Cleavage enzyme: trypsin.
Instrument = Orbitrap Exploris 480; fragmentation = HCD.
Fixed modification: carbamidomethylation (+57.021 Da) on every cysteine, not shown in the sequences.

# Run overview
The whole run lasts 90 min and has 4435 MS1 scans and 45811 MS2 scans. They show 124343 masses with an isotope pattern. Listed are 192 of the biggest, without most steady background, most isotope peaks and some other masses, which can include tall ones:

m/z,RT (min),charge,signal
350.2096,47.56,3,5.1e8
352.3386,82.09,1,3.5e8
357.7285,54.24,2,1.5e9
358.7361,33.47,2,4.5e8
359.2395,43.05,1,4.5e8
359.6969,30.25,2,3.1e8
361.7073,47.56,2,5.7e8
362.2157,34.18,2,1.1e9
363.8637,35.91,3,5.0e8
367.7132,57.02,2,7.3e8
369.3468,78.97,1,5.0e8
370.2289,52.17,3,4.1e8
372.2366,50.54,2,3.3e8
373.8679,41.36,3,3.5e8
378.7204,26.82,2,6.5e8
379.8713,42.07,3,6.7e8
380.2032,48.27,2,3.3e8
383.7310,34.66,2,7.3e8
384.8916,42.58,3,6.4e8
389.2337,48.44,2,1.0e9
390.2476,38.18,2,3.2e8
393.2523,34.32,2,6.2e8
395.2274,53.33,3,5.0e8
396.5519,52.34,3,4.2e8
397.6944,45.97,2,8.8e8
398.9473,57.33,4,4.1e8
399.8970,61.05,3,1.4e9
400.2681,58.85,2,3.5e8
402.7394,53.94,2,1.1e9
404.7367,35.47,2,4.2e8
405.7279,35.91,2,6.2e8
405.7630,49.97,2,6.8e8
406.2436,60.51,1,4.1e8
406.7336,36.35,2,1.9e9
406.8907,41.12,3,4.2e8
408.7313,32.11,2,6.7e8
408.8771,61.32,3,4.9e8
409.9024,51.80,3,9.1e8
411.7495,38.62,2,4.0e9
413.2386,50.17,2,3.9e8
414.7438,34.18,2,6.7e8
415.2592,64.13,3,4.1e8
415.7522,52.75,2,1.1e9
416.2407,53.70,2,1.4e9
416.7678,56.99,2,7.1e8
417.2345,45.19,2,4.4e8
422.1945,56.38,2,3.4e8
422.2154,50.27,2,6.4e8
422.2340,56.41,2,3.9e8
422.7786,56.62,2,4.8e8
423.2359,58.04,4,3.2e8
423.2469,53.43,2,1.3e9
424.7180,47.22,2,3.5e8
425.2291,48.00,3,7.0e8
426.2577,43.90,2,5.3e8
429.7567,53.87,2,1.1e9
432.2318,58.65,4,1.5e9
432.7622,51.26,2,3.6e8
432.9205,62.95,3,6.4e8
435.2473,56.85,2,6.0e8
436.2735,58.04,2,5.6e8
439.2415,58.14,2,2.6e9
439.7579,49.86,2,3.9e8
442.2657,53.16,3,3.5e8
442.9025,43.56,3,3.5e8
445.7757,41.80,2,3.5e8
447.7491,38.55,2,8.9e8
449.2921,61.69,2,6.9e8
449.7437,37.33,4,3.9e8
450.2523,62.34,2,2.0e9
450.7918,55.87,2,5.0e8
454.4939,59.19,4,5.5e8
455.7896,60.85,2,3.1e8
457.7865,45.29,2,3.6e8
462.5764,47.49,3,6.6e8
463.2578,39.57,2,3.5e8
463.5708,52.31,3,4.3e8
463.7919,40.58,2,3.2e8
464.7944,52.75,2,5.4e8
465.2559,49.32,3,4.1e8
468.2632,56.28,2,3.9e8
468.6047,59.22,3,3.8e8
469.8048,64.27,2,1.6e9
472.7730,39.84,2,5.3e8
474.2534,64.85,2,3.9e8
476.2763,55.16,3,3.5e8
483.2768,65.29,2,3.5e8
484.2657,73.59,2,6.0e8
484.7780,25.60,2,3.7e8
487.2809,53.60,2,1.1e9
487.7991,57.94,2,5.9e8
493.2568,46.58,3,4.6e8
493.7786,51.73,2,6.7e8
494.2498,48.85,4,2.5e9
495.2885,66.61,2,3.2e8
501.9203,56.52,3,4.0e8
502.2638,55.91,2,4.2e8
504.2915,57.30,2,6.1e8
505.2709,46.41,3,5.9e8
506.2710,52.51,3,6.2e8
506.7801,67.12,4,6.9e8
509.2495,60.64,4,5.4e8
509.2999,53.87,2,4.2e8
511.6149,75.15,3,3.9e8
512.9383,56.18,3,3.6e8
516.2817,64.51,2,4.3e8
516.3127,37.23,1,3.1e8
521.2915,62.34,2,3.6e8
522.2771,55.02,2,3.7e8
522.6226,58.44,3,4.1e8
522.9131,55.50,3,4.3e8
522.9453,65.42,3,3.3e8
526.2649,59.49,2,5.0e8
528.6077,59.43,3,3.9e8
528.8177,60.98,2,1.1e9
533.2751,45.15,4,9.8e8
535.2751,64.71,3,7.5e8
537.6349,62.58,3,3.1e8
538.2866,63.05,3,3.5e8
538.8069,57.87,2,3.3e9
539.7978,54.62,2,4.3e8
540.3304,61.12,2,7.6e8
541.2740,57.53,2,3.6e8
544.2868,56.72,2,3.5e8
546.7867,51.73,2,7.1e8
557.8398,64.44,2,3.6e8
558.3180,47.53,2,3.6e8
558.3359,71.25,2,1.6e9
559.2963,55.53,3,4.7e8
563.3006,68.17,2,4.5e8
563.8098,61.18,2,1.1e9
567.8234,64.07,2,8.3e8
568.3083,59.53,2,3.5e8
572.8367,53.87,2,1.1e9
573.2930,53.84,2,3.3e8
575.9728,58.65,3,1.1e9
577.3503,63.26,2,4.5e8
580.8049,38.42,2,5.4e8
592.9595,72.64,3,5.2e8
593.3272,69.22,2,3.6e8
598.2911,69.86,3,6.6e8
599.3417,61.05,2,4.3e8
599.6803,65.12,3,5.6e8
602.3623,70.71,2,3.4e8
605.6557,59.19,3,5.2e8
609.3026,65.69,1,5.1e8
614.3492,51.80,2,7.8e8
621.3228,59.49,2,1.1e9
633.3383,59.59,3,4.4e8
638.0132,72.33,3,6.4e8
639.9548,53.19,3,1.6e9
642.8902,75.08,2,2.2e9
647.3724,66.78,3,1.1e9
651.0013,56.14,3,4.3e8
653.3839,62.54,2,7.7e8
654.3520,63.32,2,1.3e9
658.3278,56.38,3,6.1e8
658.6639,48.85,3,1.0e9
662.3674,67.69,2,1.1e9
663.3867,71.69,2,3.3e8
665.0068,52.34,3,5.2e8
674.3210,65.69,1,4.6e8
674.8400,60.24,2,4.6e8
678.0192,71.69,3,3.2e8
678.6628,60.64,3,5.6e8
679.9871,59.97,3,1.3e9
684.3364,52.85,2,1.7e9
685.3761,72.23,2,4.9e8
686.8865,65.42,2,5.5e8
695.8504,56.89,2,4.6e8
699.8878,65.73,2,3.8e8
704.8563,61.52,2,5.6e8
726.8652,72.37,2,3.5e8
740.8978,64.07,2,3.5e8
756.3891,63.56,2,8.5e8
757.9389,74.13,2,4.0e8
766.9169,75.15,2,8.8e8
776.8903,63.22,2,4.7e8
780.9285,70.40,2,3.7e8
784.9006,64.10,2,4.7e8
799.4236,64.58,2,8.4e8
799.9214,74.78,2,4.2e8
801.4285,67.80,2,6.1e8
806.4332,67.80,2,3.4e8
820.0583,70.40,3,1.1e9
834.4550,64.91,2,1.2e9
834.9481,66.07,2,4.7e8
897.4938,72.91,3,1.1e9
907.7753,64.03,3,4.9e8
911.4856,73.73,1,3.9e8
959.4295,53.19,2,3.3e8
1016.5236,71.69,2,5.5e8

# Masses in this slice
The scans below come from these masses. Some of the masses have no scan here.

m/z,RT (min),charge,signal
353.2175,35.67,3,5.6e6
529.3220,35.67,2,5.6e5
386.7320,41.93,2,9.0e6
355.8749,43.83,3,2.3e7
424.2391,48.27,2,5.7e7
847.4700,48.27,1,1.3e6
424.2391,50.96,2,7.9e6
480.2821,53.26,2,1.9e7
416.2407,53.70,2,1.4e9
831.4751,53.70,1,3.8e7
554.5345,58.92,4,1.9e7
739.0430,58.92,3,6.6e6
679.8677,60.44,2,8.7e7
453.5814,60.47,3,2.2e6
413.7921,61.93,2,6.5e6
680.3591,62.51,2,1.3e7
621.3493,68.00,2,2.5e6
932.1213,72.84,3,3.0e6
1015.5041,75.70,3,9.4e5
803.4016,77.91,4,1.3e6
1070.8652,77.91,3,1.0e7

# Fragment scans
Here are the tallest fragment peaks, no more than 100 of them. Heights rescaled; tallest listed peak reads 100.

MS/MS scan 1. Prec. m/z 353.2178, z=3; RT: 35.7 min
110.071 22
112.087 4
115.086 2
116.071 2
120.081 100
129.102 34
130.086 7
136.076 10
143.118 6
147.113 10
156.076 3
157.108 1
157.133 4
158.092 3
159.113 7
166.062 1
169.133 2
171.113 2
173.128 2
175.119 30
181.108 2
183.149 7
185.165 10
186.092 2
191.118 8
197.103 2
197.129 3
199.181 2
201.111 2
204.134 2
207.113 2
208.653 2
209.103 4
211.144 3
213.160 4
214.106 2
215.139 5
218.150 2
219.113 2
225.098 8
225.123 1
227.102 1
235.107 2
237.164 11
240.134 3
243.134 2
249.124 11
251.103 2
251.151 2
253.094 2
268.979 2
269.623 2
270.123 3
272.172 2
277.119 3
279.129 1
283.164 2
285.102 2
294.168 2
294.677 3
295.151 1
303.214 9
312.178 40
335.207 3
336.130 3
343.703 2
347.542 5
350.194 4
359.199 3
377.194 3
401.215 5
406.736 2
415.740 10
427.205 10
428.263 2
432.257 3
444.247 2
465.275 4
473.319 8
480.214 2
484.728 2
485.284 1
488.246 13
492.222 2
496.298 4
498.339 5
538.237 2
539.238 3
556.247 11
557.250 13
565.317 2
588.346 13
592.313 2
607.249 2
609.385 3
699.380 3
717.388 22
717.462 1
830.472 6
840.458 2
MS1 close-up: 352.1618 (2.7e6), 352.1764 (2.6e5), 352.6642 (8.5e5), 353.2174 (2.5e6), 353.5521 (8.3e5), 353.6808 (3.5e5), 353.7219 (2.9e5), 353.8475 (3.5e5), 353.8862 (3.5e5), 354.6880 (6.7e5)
Sequences that fit:
* KVLEDGLKR (confidence 99%)
Marked peaks: {"imm R-NH3": 112.087, "y1-H2O": 157.108, "y1-NH3": 158.092, "y1": 175.119, "y3^2": 208.653, "b2-NH3": 211.144, "y4^2": 237.164, "y5^2": 294.677, "y2": 303.214, "prec-NH3^3": 347.542, "y6-H2O^2": 350.194, "y6^2": 359.199, "y7-H2O^2": 406.736, "y7^2": 415.740, "y8^2": 465.275, "y4": 473.319, "y5": 588.346, "y6-H2O": 699.380, "y6": 717.388, "y7": 830.472}

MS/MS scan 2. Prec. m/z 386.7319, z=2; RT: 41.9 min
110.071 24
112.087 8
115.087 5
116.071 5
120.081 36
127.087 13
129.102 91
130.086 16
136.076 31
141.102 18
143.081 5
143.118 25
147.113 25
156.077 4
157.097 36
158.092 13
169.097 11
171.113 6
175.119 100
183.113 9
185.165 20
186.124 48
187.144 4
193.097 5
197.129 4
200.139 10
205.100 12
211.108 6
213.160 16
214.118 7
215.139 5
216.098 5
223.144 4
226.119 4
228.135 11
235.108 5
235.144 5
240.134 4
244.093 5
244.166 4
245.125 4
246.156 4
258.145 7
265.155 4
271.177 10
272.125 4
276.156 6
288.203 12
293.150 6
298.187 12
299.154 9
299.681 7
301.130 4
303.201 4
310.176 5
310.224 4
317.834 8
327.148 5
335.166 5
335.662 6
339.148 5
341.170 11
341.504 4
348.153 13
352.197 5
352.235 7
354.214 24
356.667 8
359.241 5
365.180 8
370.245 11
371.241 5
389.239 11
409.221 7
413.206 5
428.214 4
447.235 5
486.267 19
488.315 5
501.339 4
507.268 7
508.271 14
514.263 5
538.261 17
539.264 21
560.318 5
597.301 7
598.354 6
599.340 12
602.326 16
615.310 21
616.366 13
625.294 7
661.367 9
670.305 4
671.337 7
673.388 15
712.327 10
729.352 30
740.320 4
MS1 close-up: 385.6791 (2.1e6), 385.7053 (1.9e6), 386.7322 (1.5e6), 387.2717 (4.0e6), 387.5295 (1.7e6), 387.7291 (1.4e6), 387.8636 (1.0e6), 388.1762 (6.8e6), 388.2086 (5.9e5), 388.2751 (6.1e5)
Sequences that fit:
* VGDVVGVK (confidence 80%)
* GVQVLEK (confidence 10%)
More than one sequence is compatible with the scan.
Marked peaks for the first candidate: {"a2": 129.102, "y1-NH3": 130.086, "y1": 147.113, "b2": 157.097, "b3": 272.125, "y6-H2O^2": 299.681, "y3": 303.201, "y5": 501.339, "y6-H2O": 598.354, "y6-NH3": 599.340, "y6": 616.366, "y7": 673.388}

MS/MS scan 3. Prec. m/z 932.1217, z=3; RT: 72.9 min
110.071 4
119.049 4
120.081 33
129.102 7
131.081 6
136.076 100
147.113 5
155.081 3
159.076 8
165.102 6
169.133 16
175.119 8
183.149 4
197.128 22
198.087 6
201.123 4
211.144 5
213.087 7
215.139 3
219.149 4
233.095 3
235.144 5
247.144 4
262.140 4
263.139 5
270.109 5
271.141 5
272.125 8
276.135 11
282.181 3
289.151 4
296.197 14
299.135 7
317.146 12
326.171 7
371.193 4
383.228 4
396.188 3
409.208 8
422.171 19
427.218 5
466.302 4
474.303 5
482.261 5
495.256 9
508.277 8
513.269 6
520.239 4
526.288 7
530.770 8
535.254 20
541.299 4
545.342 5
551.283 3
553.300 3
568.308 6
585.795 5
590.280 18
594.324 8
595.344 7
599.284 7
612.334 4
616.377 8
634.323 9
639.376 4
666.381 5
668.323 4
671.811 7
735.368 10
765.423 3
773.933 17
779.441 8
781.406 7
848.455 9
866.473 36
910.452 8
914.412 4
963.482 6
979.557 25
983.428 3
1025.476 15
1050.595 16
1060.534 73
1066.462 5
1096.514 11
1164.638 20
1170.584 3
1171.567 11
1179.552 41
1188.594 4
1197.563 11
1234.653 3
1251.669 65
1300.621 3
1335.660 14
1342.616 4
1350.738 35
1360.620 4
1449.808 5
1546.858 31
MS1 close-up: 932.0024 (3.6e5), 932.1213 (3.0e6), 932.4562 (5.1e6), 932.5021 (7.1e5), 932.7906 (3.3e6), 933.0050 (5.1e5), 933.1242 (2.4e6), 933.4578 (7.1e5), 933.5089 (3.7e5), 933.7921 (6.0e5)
Sequences that fit:
* LPLAAEADEDATYVFQPDLTVICDK (confidence 99%)
Marked peaks: {"imm F": 120.081, "y1-H2O": 129.102, "imm Y": 136.076, "y1": 147.113, "a2": 183.149, "internal LT-H2O": 197.128, "internal TV": 201.123, "b2": 211.144, "internal PD": 213.087, "internal LT": 215.139, "internal VF-CO": 219.149, "internal YV-CO": 235.144, "internal VF": 247.144, "y2": 262.140, "internal YV": 263.139, "internal AAE": 272.125, "internal FQ": 276.135, "internal PLA": 282.181, "internal PDL": 326.171, "y3": 422.171, "internal PDLT": 427.218, "b5": 466.302, "internal PLAAE": 482.261, "internal PDLTV": 526.288, "y9^2": 530.770, "y4": 535.254, "internal PLAAEA": 553.300, "y10-H2O^2": 585.795, "b6": 595.344, "y5": 634.323, "b7": 666.381, "y6": 735.368, "b8": 781.406, "y7": 848.455, "b9": 910.452, "y8": 963.482, "b10": 1025.476, "y9": 1060.534, "b11": 1096.514, "y10-H2O": 1170.584, "y10-NH3": 1171.567, "b12-H2O": 1179.552, "y10": 1188.594, "b12": 1197.563, "y11": 1335.660, "b13-H2O": 1342.616, "b13": 1360.620}
Probable second peptide in the scan: ASGTPVVSNAISYAASLVR [z=2] - b2 159.076, y1 175.119, b4 317.146, y4 474.303, b6 513.269, y5 545.342, b7 612.334, y6 616.377, y7 779.441, y8 866.473, y9 979.557, y10 1050.595, y11 1164.638, y12 1251.669, y13 1350.738, y14 1449.808, y15 1546.858

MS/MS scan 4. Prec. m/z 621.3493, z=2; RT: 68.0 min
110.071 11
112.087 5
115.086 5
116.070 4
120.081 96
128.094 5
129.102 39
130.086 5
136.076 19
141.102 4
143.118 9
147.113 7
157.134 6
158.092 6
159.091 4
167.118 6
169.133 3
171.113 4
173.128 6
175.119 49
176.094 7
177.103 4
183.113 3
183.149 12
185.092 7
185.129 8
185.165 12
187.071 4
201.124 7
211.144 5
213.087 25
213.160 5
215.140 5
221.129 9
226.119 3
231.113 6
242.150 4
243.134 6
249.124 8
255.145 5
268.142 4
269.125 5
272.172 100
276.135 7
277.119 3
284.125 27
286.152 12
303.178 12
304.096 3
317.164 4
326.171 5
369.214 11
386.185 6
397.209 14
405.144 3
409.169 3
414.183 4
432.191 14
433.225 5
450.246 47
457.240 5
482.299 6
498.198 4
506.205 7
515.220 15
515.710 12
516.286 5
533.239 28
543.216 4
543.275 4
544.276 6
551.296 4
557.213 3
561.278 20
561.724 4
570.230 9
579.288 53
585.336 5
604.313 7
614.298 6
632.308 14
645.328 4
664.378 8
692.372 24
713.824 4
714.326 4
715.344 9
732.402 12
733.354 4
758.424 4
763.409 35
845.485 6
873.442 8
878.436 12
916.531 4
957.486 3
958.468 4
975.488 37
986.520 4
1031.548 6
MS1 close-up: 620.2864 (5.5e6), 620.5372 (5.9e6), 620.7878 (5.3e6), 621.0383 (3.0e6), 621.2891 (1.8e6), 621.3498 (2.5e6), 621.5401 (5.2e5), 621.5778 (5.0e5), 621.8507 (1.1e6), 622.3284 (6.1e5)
Sequences that fit:
* LPDALFVVDPR (confidence 99%)
Marked peaks: {"imm R-NH3": 112.087, "imm F": 120.081, "y1-NH3": 158.092, "y1": 175.119, "a2": 183.149, "b2": 211.144, "y2-NH3": 255.145, "y2": 272.172, "internal PDA": 284.125, "b3": 326.171, "a4": 369.214, "b4": 397.209, "y9^2": 516.286, "internal PDALF": 544.276, "y5": 585.336, "y6": 732.402, "y7": 845.485, "y8": 916.531, "y9": 1031.548}

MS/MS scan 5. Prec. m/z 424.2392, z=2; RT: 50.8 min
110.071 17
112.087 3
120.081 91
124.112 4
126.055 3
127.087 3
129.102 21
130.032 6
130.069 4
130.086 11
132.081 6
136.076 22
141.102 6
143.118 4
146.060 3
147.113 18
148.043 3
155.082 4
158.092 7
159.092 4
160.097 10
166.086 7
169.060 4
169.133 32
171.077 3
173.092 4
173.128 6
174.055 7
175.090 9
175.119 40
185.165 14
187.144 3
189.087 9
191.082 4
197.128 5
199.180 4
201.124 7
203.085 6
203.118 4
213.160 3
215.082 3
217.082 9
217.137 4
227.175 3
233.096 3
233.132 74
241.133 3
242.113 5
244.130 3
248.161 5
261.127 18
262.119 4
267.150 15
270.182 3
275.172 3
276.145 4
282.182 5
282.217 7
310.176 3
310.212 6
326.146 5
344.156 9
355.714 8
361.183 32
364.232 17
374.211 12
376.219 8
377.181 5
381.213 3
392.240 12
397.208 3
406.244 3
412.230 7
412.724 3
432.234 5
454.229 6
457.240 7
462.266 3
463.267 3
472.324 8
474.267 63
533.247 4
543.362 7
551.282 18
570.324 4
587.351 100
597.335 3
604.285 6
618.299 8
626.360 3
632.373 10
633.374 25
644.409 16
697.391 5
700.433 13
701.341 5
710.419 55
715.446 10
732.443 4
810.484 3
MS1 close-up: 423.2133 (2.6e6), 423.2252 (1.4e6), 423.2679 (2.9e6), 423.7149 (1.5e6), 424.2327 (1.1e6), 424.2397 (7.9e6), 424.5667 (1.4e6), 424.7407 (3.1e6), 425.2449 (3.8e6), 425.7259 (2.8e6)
Sequences that fit:
* M(ox)IIIGER (confidence 99%)
Marked peaks: {"imm R-NH3": 112.087, "y1-NH3": 158.092, "y1": 175.119, "b2-CH4SO": 197.128, "a2": 233.132, "b2": 261.127, "b3-CH4SO": 310.212, "y3-NH3": 344.156, "y3": 361.183, "b3": 374.211, "prec-CH4SO^2": 392.240, "y4-NH3": 457.240, "y4": 474.267, "y5-NH3": 570.324, "y5": 587.351, "y6": 700.433}
Probable second peptide in the scan: ISEMLATIHGAK [z=3] - y1 147.113, b2 201.124, y3 275.172, y4 412.230, y6 626.360, y8 810.484

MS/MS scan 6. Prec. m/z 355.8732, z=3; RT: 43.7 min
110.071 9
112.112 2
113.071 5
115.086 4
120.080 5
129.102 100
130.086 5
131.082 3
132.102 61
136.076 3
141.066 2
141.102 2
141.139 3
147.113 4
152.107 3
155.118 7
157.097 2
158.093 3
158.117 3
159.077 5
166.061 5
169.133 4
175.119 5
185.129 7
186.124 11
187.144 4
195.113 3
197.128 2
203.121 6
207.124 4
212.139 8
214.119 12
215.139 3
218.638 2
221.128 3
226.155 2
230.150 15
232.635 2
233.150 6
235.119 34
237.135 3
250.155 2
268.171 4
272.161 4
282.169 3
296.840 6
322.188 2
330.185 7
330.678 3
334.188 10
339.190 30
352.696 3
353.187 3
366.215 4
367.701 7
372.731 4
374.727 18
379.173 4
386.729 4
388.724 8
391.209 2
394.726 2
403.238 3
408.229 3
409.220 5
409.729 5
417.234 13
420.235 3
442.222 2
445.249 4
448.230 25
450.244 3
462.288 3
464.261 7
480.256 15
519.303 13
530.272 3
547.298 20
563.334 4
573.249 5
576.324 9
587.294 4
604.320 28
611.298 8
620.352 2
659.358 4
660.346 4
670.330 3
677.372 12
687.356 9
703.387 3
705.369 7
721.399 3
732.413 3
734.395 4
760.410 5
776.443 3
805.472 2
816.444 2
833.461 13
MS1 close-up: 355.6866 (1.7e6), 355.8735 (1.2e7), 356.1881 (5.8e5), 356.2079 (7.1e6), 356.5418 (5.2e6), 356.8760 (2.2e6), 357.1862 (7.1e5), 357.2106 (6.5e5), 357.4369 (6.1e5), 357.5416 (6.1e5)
Sequences that fit:
* TKPHVNVGTI (confidence 98%)
Marked peaks: {"imm H": 110.071, "y1": 132.102, "b2-H2O": 212.139, "y2-H2O": 215.139, "b2": 230.150, "b4^2": 232.635, "y2": 233.150, "y3-H2O": 272.161, "b5^2": 282.169, "y9^3": 322.188, "b6-H2O^2": 330.185, "b6-NH3^2": 330.678, "internal PHV": 334.188, "b6^2": 339.190, "b7^2": 388.724, "b8-H2O^2": 408.229, "y8-H2O^2": 409.729, "b8^2": 417.234, "internal PHVN": 448.230, "internal HVNV": 450.244, "b4": 464.261, "internal PHVNV": 547.298, "b5": 563.334, "internal PHVNVG": 604.320, "b6-H2O": 659.358, "b6-NH3": 660.346, "b6": 677.372, "y7-H2O": 721.399, "b7": 776.443, "a8": 805.472, "b8-NH3": 816.444, "b8": 833.461}

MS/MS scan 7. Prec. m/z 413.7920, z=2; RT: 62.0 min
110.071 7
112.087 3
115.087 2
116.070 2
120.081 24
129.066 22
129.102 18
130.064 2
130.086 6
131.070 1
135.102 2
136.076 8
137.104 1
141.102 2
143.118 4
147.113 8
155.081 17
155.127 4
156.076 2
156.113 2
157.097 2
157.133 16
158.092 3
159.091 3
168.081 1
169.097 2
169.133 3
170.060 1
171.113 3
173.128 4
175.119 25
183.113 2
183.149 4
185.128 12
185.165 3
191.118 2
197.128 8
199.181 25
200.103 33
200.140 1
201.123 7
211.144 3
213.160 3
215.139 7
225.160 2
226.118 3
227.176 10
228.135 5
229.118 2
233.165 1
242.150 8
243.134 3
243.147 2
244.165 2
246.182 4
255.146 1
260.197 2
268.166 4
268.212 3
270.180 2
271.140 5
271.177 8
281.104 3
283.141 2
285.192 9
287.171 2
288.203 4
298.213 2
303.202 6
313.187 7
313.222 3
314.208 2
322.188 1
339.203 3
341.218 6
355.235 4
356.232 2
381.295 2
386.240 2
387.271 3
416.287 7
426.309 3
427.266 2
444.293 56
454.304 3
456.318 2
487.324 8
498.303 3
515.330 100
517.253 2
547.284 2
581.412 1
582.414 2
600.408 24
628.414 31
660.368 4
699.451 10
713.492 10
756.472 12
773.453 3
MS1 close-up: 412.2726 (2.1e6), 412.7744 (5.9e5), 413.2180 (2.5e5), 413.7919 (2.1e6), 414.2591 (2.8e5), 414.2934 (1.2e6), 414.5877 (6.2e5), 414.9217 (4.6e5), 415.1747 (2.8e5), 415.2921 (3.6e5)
Sequences that fit:
* ILLALGVK (confidence 50%)
* ILIALGVK (confidence 50%)
The I/L forms fit the peaks equally well.
Marked peaks for the first candidate: {"y1-H2O": 129.102, "y1-NH3": 130.086, "y1": 147.113, "a2": 199.181, "b2": 227.176, "y5^2": 244.165, "y2": 246.182, "y3-H2O": 285.192, "y3": 303.202, "y4": 416.287, "y5": 487.324, "y6": 600.408, "y7": 713.492}

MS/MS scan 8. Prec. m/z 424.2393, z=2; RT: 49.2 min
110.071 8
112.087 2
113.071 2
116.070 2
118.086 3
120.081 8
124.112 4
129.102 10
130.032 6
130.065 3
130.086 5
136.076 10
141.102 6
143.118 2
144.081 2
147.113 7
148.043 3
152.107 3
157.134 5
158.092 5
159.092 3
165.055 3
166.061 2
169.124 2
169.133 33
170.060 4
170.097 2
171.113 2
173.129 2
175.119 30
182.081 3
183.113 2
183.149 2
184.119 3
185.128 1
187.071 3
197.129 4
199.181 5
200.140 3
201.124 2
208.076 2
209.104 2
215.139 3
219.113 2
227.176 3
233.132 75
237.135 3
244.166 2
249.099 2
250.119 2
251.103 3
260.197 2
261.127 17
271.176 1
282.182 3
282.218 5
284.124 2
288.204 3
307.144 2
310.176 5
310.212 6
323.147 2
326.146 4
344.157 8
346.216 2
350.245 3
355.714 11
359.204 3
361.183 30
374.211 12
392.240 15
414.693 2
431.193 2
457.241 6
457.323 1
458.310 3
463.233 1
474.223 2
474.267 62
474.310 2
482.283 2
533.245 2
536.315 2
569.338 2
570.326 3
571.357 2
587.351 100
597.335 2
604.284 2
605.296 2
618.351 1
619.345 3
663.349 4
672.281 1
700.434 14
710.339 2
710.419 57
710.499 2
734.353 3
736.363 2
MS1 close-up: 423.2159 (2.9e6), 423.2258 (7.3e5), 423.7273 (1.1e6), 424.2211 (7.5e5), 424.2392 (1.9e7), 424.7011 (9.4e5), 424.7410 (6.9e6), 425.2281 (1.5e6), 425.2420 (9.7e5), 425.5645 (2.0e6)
The same precursor as scan 5, but 2 min earlier. Shared peaks include that scan's b2, b3, y1, y3, y4, y5 and y6.
Sequences that fit:
* M(ox)IIIGER (confidence 99%)
Marked peaks: {"imm R-NH3": 112.087, "internal IG-CO": 143.118, "y1-NH3": 158.092, "internal IG": 171.113, "y1": 175.119, "internal GE": 187.071, "b2-CH4SO": 197.129, "internal II-CO": 199.181, "internal II": 227.176, "a2": 233.132, "b2": 261.127, "b3-CH4SO": 310.212, "y3-NH3": 344.157, "a3": 346.216, "y3": 361.183, "b3": 374.211, "prec-CH4SO^2": 392.240, "y4-NH3": 457.241, "y4": 474.267, "y5-H2O": 569.338, "y5-NH3": 570.326, "y5": 587.351, "y6": 700.434}

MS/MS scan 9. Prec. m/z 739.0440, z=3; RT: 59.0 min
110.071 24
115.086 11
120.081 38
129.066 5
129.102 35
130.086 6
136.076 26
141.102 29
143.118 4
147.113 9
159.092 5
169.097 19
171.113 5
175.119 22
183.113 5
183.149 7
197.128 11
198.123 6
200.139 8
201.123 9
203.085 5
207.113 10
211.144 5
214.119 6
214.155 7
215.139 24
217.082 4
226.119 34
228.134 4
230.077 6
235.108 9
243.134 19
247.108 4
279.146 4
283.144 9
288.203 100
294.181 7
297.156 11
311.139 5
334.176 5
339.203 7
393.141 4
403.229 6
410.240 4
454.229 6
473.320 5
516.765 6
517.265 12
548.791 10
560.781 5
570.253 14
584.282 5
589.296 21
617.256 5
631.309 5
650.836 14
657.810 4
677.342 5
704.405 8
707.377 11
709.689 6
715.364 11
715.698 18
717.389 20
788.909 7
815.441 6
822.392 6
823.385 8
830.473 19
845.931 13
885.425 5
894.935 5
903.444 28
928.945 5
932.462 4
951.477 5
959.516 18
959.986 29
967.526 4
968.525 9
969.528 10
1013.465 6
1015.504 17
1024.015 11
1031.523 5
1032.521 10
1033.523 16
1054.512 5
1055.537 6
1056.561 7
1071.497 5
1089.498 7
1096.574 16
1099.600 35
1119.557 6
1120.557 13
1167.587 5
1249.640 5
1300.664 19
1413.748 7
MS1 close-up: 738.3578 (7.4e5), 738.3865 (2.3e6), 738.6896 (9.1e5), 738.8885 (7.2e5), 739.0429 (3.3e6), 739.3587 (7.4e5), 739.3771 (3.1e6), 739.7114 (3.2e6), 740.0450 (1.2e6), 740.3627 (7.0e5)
Sequences that fit:
* APQIDNYLGFHEIKGEDLR (confidence 99%)
Marked peaks: {"imm H": 110.071, "imm F": 120.081, "imm Y": 136.076, "a2": 141.102, "internal LG-CO": 143.118, "b2": 169.097, "internal LG": 171.113, "y1": 175.119, "internal PQ-CO": 198.123, "internal EI-CO": 215.139, "internal PQ": 226.119, "internal DN": 230.077, "internal EI": 243.134, "b3-H2O": 279.146, "y2": 288.203, "b3": 297.156, "internal YLG": 334.176, "internal PQI": 339.203, "internal DNY": 393.141, "y3": 403.229, "b4": 410.240, "internal PQID": 454.229, "y9^2": 548.791, "y5": 589.296, "y11^2": 650.836, "y12^2": 707.377, "y18^3": 715.364, "y18^3 13C": 715.698, "y6": 717.389, "y13^2": 788.909, "y7": 830.473, "y14^2": 845.931, "y15-NH3^2": 894.935, "y15^2": 903.444, "y16-NH3^2": 951.477, "y8": 959.516, "y16^2": 959.986, "y17-NH3^2": 1015.504, "y17^2": 1024.015, "y9": 1096.574, "y11": 1300.664, "y12": 1413.748}

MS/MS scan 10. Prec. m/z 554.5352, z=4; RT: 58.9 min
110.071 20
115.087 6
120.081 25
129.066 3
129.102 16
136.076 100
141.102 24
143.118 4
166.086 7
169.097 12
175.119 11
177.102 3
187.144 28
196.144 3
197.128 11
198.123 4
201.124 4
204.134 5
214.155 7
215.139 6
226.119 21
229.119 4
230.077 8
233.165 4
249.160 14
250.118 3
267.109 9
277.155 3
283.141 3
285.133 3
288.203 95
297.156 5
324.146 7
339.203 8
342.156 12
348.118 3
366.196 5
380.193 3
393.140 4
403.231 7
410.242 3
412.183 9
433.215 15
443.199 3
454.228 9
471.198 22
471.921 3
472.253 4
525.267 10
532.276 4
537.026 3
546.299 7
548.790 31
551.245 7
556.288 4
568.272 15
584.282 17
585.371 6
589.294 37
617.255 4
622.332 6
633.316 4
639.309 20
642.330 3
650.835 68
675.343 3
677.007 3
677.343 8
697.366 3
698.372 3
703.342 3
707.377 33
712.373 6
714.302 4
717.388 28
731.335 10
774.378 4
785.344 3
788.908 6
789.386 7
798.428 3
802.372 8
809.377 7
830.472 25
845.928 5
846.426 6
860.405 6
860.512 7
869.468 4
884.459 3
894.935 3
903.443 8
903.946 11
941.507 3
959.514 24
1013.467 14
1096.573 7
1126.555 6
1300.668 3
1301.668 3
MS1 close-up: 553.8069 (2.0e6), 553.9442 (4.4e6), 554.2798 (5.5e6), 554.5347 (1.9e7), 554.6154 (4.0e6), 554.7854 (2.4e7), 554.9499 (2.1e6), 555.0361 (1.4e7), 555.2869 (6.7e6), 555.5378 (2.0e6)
Same neutral mass as scan 9, in a different charge state and at about the same time. The peaks in common include scan 9's y9, y9^2, y11, y11^2, y12^2, y13^2, y14^2 and y15^2.
Sequences that fit:
* APQIDNYLGFHEIKGEDLR (confidence 99%)
Marked peaks: {"imm H": 110.071, "imm F": 120.081, "imm Y": 136.076, "a2": 141.102, "b2": 169.097, "y1": 175.119, "internal PQ-CO": 198.123, "internal ID-CO": 201.124, "internal PQ": 226.119, "internal ID": 229.119, "internal DN": 230.077, "internal YL-CO": 249.160, "internal HE": 267.109, "internal YL": 277.155, "internal FH": 285.133, "y2": 288.203, "b3": 297.156, "internal PQI": 339.203, "internal GFH": 342.156, "y9^3": 366.196, "internal HEI": 380.193, "internal DNY": 393.140, "y3": 403.231, "b4": 410.242, "internal PQID": 454.228, "internal GFHE": 471.198, "y12^3": 471.921, "y12^3 13C": 472.253, "b5": 525.267, "y4": 532.276, "y9^2": 548.790, "internal PQIDN": 568.272, "y5": 589.294, "b6": 639.309, "y11^2": 650.835, "y12-H2O^2": 698.372, "y12^2": 707.377, "y6": 717.388, "internal PQIDNY": 731.335, "a7": 774.378, "b7-NH3": 785.344, "y13^2": 788.908, "b7": 802.372, "y7": 830.472, "y14^2": 845.928, "y14^2 13C": 846.426, "y15-NH3^2": 894.935, "y15^2": 903.443, "y15^2 13C": 903.946, "y8-H2O": 941.507, "y8": 959.514, "y9": 1096.573, "y11": 1300.668, "y11 13C": 1301.668}

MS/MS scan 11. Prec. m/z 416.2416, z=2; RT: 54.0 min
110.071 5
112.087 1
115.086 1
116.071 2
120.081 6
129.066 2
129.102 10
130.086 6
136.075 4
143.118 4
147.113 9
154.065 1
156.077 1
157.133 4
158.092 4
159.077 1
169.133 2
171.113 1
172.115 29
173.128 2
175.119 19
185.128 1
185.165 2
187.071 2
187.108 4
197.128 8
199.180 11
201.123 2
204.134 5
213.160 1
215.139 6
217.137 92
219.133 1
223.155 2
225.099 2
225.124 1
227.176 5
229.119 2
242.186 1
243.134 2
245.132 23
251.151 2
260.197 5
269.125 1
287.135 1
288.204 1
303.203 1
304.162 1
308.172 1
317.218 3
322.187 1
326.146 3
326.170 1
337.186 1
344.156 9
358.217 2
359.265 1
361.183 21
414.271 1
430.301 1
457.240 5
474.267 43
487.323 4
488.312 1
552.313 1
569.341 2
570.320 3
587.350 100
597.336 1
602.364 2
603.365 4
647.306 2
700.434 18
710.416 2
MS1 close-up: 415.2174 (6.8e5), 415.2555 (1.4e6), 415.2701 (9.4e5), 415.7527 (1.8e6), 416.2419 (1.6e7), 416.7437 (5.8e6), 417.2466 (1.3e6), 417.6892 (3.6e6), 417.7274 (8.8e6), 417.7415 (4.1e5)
Against scan 5, this peptide measures about 16.00 Da lighter. The peaks in common include that scan's y1, y3, y4, y5 and y6. Shifted by that mass: that scan's b2 to 245.132, b3 to 358.217.
Sequences that fit:
* MIIIGER (confidence 99%)
Marked peaks: {"imm R-NH3": 112.087, "internal IG-CO": 143.118, "y1-NH3": 158.092, "internal GE-CO": 159.077, "internal IG": 171.113, "y1": 175.119, "internal GE": 187.071, "internal II-CO": 199.180, "a2": 217.137, "internal II": 227.176, "b2": 245.132, "y2-NH3": 287.135, "y2": 304.162, "y3-NH3": 344.156, "b3": 358.217, "y3": 361.183, "y4-NH3": 457.240, "y4": 474.267, "y5-H2O": 569.341, "y5-NH3": 570.320, "y5": 587.350, "y6": 700.434}

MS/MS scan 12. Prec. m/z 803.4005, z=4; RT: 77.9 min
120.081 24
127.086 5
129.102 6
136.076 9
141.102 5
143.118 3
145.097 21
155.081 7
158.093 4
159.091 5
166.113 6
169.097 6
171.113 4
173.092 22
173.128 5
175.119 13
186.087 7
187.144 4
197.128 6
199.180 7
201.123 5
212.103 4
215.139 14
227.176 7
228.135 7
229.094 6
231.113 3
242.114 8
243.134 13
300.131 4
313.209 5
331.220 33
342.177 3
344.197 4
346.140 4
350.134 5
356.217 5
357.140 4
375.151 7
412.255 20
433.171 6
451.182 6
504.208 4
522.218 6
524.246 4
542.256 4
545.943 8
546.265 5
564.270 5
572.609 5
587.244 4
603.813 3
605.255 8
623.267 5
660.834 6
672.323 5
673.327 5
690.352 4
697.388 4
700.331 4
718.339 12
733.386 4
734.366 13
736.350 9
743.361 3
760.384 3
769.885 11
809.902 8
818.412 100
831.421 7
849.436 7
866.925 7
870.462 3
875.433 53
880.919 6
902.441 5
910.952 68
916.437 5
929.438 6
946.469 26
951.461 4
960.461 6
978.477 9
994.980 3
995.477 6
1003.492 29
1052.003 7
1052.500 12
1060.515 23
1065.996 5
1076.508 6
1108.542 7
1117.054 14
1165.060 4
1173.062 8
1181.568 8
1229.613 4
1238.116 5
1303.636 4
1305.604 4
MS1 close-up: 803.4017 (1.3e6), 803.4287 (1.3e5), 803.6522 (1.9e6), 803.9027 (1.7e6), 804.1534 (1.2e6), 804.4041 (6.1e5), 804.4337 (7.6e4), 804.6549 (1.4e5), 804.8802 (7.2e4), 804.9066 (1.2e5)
Sequences that fit:
* ATSDFTLLELNNAANPAFNLFWAGWDRR (confidence 99%)
Marked peaks: {"imm F": 120.081, "internal PA-CO": 141.102, "a2": 145.097, "b2-H2O": 155.081, "y1-NH3": 158.093, "imm W": 159.091, "y2^2": 166.113, "internal PA": 169.097, "b2": 173.092, "y1": 175.119, "internal NA": 186.087, "internal TL-CO": 187.144, "internal TL-H2O": 197.128, "internal LL-CO": 199.180, "internal NP": 212.103, "internal TL": 215.139, "internal LL": 227.176, "internal LN": 228.135, "internal NN": 229.094, "b3-H2O": 242.114, "internal LE": 243.134, "internal NNA": 300.131, "y2-H2O": 313.209, "y2": 331.220, "internal LNN": 342.177, "internal SDF": 350.134, "internal LLE": 356.217, "b4-H2O": 357.140, "b4": 375.151, "internal TSDF": 451.182, "b5-H2O": 504.208, "b5": 522.218, "y13^3": 545.943, "y9^2": 603.813, "b6-H2O": 605.255, "b6": 623.267, "y10^2": 660.834, "y5-NH3": 672.323, "b7-H2O": 718.339, "y11^2": 734.366, "b7": 736.350, "y6-NH3": 743.361, "y6": 760.384, "y12^2": 769.885, "y13-NH3^2": 809.902, "y13^2": 818.412, "b8-H2O": 831.421, "b8": 849.436, "y14-NH3^2": 866.925, "y14^2": 875.433, "y15-NH3^2": 902.441, "y15^2": 910.952, "y7-NH3": 929.438, "y7": 946.469, "b9-H2O": 960.461, "b9": 978.477, "y17-NH3^2": 994.980, "y17-NH3^2 13C": 995.477, "y17^2": 1003.492, "y18-NH3^2": 1052.003, "y18-NH3^2 13C": 1052.500, "y18^2": 1060.515, "y8-NH3": 1076.508, "y19-NH3^2": 1108.542, "y19^2": 1117.054, "y20-NH3^2": 1173.062, "y20^2": 1181.568, "y21-NH3^2": 1229.613, "y21^2": 1238.116, "y10-NH3": 1303.636}

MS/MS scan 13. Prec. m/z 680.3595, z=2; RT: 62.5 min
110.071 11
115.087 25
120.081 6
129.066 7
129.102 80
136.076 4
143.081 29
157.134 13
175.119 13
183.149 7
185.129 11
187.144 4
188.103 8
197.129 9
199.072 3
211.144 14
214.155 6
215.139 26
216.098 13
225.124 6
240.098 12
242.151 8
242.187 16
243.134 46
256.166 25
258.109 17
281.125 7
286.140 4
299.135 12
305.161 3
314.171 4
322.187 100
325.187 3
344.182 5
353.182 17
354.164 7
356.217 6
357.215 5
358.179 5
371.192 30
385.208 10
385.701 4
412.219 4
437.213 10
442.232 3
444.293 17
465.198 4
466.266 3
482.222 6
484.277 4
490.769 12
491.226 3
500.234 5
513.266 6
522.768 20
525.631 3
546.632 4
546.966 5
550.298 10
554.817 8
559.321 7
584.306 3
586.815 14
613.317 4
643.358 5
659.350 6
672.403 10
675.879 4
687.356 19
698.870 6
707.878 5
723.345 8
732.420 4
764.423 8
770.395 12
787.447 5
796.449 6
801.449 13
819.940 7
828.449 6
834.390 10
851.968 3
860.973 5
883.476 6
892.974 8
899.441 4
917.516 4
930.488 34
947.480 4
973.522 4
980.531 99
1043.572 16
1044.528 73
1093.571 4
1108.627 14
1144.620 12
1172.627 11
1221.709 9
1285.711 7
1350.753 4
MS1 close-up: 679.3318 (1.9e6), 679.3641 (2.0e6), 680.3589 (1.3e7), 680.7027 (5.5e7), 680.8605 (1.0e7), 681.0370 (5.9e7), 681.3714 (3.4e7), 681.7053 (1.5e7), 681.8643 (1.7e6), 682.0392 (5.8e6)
Sequences that fit:
* NTTIEELN(deam)GVLR (confidence 90%)
Marked peaks: {"y1": 175.119, "a2": 188.103, "b2-NH3": 199.072, "b2": 216.098, "b3-H2O": 299.135, "b4-H2O": 412.219, "y4": 444.293, "y5": 559.321, "y6": 672.403, "y7": 801.449, "y8": 930.488, "y9": 1043.572, "y10": 1144.620}

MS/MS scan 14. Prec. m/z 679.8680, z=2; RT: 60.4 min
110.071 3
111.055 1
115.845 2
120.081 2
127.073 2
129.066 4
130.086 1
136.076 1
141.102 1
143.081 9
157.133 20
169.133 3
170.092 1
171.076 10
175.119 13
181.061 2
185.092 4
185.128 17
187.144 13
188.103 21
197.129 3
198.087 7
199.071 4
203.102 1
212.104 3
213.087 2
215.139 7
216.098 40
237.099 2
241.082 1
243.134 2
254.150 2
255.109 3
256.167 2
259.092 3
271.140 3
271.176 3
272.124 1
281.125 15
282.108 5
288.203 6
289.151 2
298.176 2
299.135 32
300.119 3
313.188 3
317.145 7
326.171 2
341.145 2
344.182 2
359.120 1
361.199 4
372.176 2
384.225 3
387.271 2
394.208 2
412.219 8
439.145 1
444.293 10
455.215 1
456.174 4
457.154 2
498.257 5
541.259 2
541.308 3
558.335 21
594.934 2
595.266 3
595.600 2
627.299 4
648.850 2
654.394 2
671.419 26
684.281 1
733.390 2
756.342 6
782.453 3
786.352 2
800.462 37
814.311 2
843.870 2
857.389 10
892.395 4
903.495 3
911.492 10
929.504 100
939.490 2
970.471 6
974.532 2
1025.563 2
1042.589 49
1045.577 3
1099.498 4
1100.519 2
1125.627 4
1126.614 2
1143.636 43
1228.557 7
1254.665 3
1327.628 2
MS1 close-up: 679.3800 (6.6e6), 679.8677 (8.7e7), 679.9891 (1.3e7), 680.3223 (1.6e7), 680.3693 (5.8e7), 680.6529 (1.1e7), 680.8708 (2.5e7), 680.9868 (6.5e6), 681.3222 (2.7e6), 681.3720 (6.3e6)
Compared with scan 13, this peptide measures about 0.98 Da lighter. Shared peaks include scan 13's b2, y1 and y4. Shifted by that mass: that scan's y5 to 558.335, y6 to 671.419, y7 to 800.462, y8 to 929.504, y9 to 1042.589.
Sequences that fit:
* NTTIEELNGVLR (confidence 99%)
Marked peaks: {"y1": 175.119, "internal TT-H2O": 185.092, "internal TI-CO": 187.144, "a2": 188.103, "internal TI-H2O": 197.129, "b2-H2O": 198.087, "b2-NH3": 199.071, "internal TT": 203.102, "internal TI": 215.139, "b2": 216.098, "internal EE-H2O": 241.082, "internal IE": 243.134, "internal EE": 259.092, "internal NGV": 271.140, "y2-NH3": 271.176, "y2": 288.203, "a3": 289.151, "b3-H2O": 299.135, "b3-NH3": 300.119, "b3": 317.145, "internal TIE-H2O": 326.171, "internal TIE": 344.182, "internal IEE": 372.176, "internal LNGV": 384.225, "y3": 387.271, "b4-H2O": 412.219, "y4": 444.293, "b5-H2O": 541.259, "y5-NH3": 541.308, "y5": 558.335, "y6-NH3": 654.394, "y6": 671.419, "y7-H2O": 782.453, "y7": 800.462, "y8-H2O": 911.492, "y8": 929.504, "y9-NH3": 1025.563, "y9": 1042.589, "y10-H2O": 1125.627, "y10-NH3": 1126.614, "y10": 1143.636}
Probable second peptide in the scan: ALAPNEDVEELTEEHWR [z=3] - b2 185.128, b3 256.167, y2 361.199, y3 498.257, y4 627.299, y5 756.342, y6 857.389, y7 970.471, y9 1228.557, y10 1327.628

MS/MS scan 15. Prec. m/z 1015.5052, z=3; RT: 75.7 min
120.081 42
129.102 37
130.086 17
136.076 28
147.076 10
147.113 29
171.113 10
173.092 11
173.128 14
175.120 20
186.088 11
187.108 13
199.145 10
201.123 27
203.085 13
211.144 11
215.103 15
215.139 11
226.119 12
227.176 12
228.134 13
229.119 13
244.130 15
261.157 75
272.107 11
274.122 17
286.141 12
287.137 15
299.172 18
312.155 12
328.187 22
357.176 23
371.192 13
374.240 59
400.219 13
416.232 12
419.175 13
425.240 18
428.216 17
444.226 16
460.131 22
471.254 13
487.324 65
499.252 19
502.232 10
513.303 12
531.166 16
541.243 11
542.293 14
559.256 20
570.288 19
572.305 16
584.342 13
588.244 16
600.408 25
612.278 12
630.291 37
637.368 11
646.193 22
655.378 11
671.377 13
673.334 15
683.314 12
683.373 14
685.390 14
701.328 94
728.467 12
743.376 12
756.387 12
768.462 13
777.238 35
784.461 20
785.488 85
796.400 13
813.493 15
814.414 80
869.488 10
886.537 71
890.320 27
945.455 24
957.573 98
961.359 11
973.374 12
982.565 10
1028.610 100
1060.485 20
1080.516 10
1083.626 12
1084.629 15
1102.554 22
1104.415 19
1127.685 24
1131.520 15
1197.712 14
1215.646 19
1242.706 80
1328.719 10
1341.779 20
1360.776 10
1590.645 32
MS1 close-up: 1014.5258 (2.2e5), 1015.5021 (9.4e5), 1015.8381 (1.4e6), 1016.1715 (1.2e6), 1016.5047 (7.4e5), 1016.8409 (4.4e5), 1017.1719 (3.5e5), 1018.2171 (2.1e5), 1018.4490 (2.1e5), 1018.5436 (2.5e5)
Sequences that fit:
* MAAGLDAAIMDANDDDLVDVAATGQILLNK (confidence 99%)
Marked peaks: {"y1-H2O": 129.102, "y1-NH3": 130.086, "y1": 147.113, "internal GL": 171.113, "internal AT": 173.092, "internal AN": 186.088, "internal VD-CO": 187.108, "internal LD-CO": 201.123, "b2": 203.085, "internal VD": 215.103, "internal IL": 227.176, "internal LN": 228.134, "internal LD": 229.119, "y2-NH3": 244.130, "y2": 261.157, "b3": 274.122, "internal GLD": 286.141, "internal TGQ": 287.137, "internal GQI": 299.172, "internal DLV": 328.187, "internal AGLD": 357.176, "internal LDAA": 371.192, "y3": 374.240, "internal TGQI": 400.219, "a5": 416.232, "b5": 444.226, "internal NDDD": 460.131, "y4": 487.324, "b6-H2O": 541.243, "b6": 559.256, "y5": 600.408, "b7-H2O": 612.278, "b7": 630.291, "a8": 673.334, "b8-H2O": 683.314, "b8": 701.328, "y6": 728.467, "y7-NH3": 768.462, "y7": 785.488, "b9-H2O": 796.400, "b9": 814.414, "y8": 886.537, "b10": 945.455, "y9": 957.573, "y10": 1028.610, "b11": 1060.485, "y11": 1127.685, "b12": 1131.520, "y12": 1242.706, "y13": 1341.779, "b16": 1590.645}

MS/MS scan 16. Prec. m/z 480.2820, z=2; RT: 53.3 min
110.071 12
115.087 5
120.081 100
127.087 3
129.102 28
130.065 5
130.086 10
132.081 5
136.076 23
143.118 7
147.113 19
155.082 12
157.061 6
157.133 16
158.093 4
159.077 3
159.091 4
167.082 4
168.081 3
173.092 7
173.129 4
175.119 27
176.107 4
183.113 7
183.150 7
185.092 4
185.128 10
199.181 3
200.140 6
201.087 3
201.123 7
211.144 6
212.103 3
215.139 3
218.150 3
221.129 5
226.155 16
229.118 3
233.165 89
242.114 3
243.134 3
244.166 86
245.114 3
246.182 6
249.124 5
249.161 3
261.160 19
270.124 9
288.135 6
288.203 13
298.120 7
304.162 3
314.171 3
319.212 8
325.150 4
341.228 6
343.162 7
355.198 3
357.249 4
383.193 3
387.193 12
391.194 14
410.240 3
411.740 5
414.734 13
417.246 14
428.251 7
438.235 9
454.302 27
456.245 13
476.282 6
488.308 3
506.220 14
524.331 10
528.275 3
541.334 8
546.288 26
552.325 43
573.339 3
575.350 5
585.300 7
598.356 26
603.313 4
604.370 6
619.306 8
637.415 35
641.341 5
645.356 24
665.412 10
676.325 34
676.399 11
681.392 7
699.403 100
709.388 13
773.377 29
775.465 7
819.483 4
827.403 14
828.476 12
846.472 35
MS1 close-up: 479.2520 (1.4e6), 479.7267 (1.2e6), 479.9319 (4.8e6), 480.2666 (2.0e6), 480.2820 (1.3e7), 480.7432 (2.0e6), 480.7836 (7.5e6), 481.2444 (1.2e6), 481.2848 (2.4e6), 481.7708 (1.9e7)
Sequences that fit:
* IFTGSPLPK (confidence 99%)
Marked peaks: {"imm F": 120.081, "y1-H2O": 129.102, "y1-NH3": 130.086, "y1": 147.113, "internal TG": 159.077, "internal SP-H2O": 167.082, "internal PL-CO": 183.150, "internal SP": 185.092, "internal PL": 211.144, "internal FT-CO": 221.129, "y2-H2O": 226.155, "a2": 233.165, "internal GSP": 242.114, "y2": 244.166, "internal FT": 249.124, "b2": 261.160, "internal TGSP": 343.162, "internal GSPL": 355.198, "y3": 357.249, "y8-H2O^2": 414.734, "y4": 454.302, "y5": 541.334, "b6-H2O": 585.300, "y6": 598.356, "b6": 603.313, "y7-H2O": 681.392, "y7": 699.403, "y8": 846.472}
Probable second peptide in the scan: ALRPNIPGIDSER [z=3] - y1 175.119, b2 185.128, y2 304.162, b3 341.228, y3 391.194, y4 506.220, b5 552.325, y5 619.306, b6 665.412, y6 676.325, y7 773.377, b8 819.483

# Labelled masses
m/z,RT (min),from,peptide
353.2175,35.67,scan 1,KVLEDGLKR
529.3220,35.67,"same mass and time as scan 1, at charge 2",KVLEDGLKR
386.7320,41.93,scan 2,VGDVVGVK (uncertain)
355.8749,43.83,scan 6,TKPHVNVGTI
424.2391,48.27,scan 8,M(ox)IIIGER
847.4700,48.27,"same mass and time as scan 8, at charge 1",M(ox)IIIGER
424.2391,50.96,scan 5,M(ox)IIIGER
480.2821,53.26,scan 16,IFTGSPLPK
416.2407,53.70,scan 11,MIIIGER
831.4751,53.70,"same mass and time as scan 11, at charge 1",MIIIGER
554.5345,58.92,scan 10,APQIDNYLGFHEIKGEDLR
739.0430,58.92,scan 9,APQIDNYLGFHEIKGEDLR
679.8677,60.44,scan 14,NTTIEELNGVLR
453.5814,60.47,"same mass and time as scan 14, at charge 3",NTTIEELNGVLR
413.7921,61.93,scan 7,ILLALGVK (I or L uncertain)
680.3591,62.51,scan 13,NTTIEELN(deam)GVLR
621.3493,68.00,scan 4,LPDALFVVDPR
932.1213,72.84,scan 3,LPLAAEADEDATYVFQPDLTVICDK
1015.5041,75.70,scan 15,MAAGLDAAIMDANDDDLVDVAATGQILLNK
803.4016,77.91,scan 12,ATSDFTLLELNNAANPAFNLFWAGWDRR
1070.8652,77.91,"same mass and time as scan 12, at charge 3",ATSDFTLLELNNAANPAFNLFWAGWDRR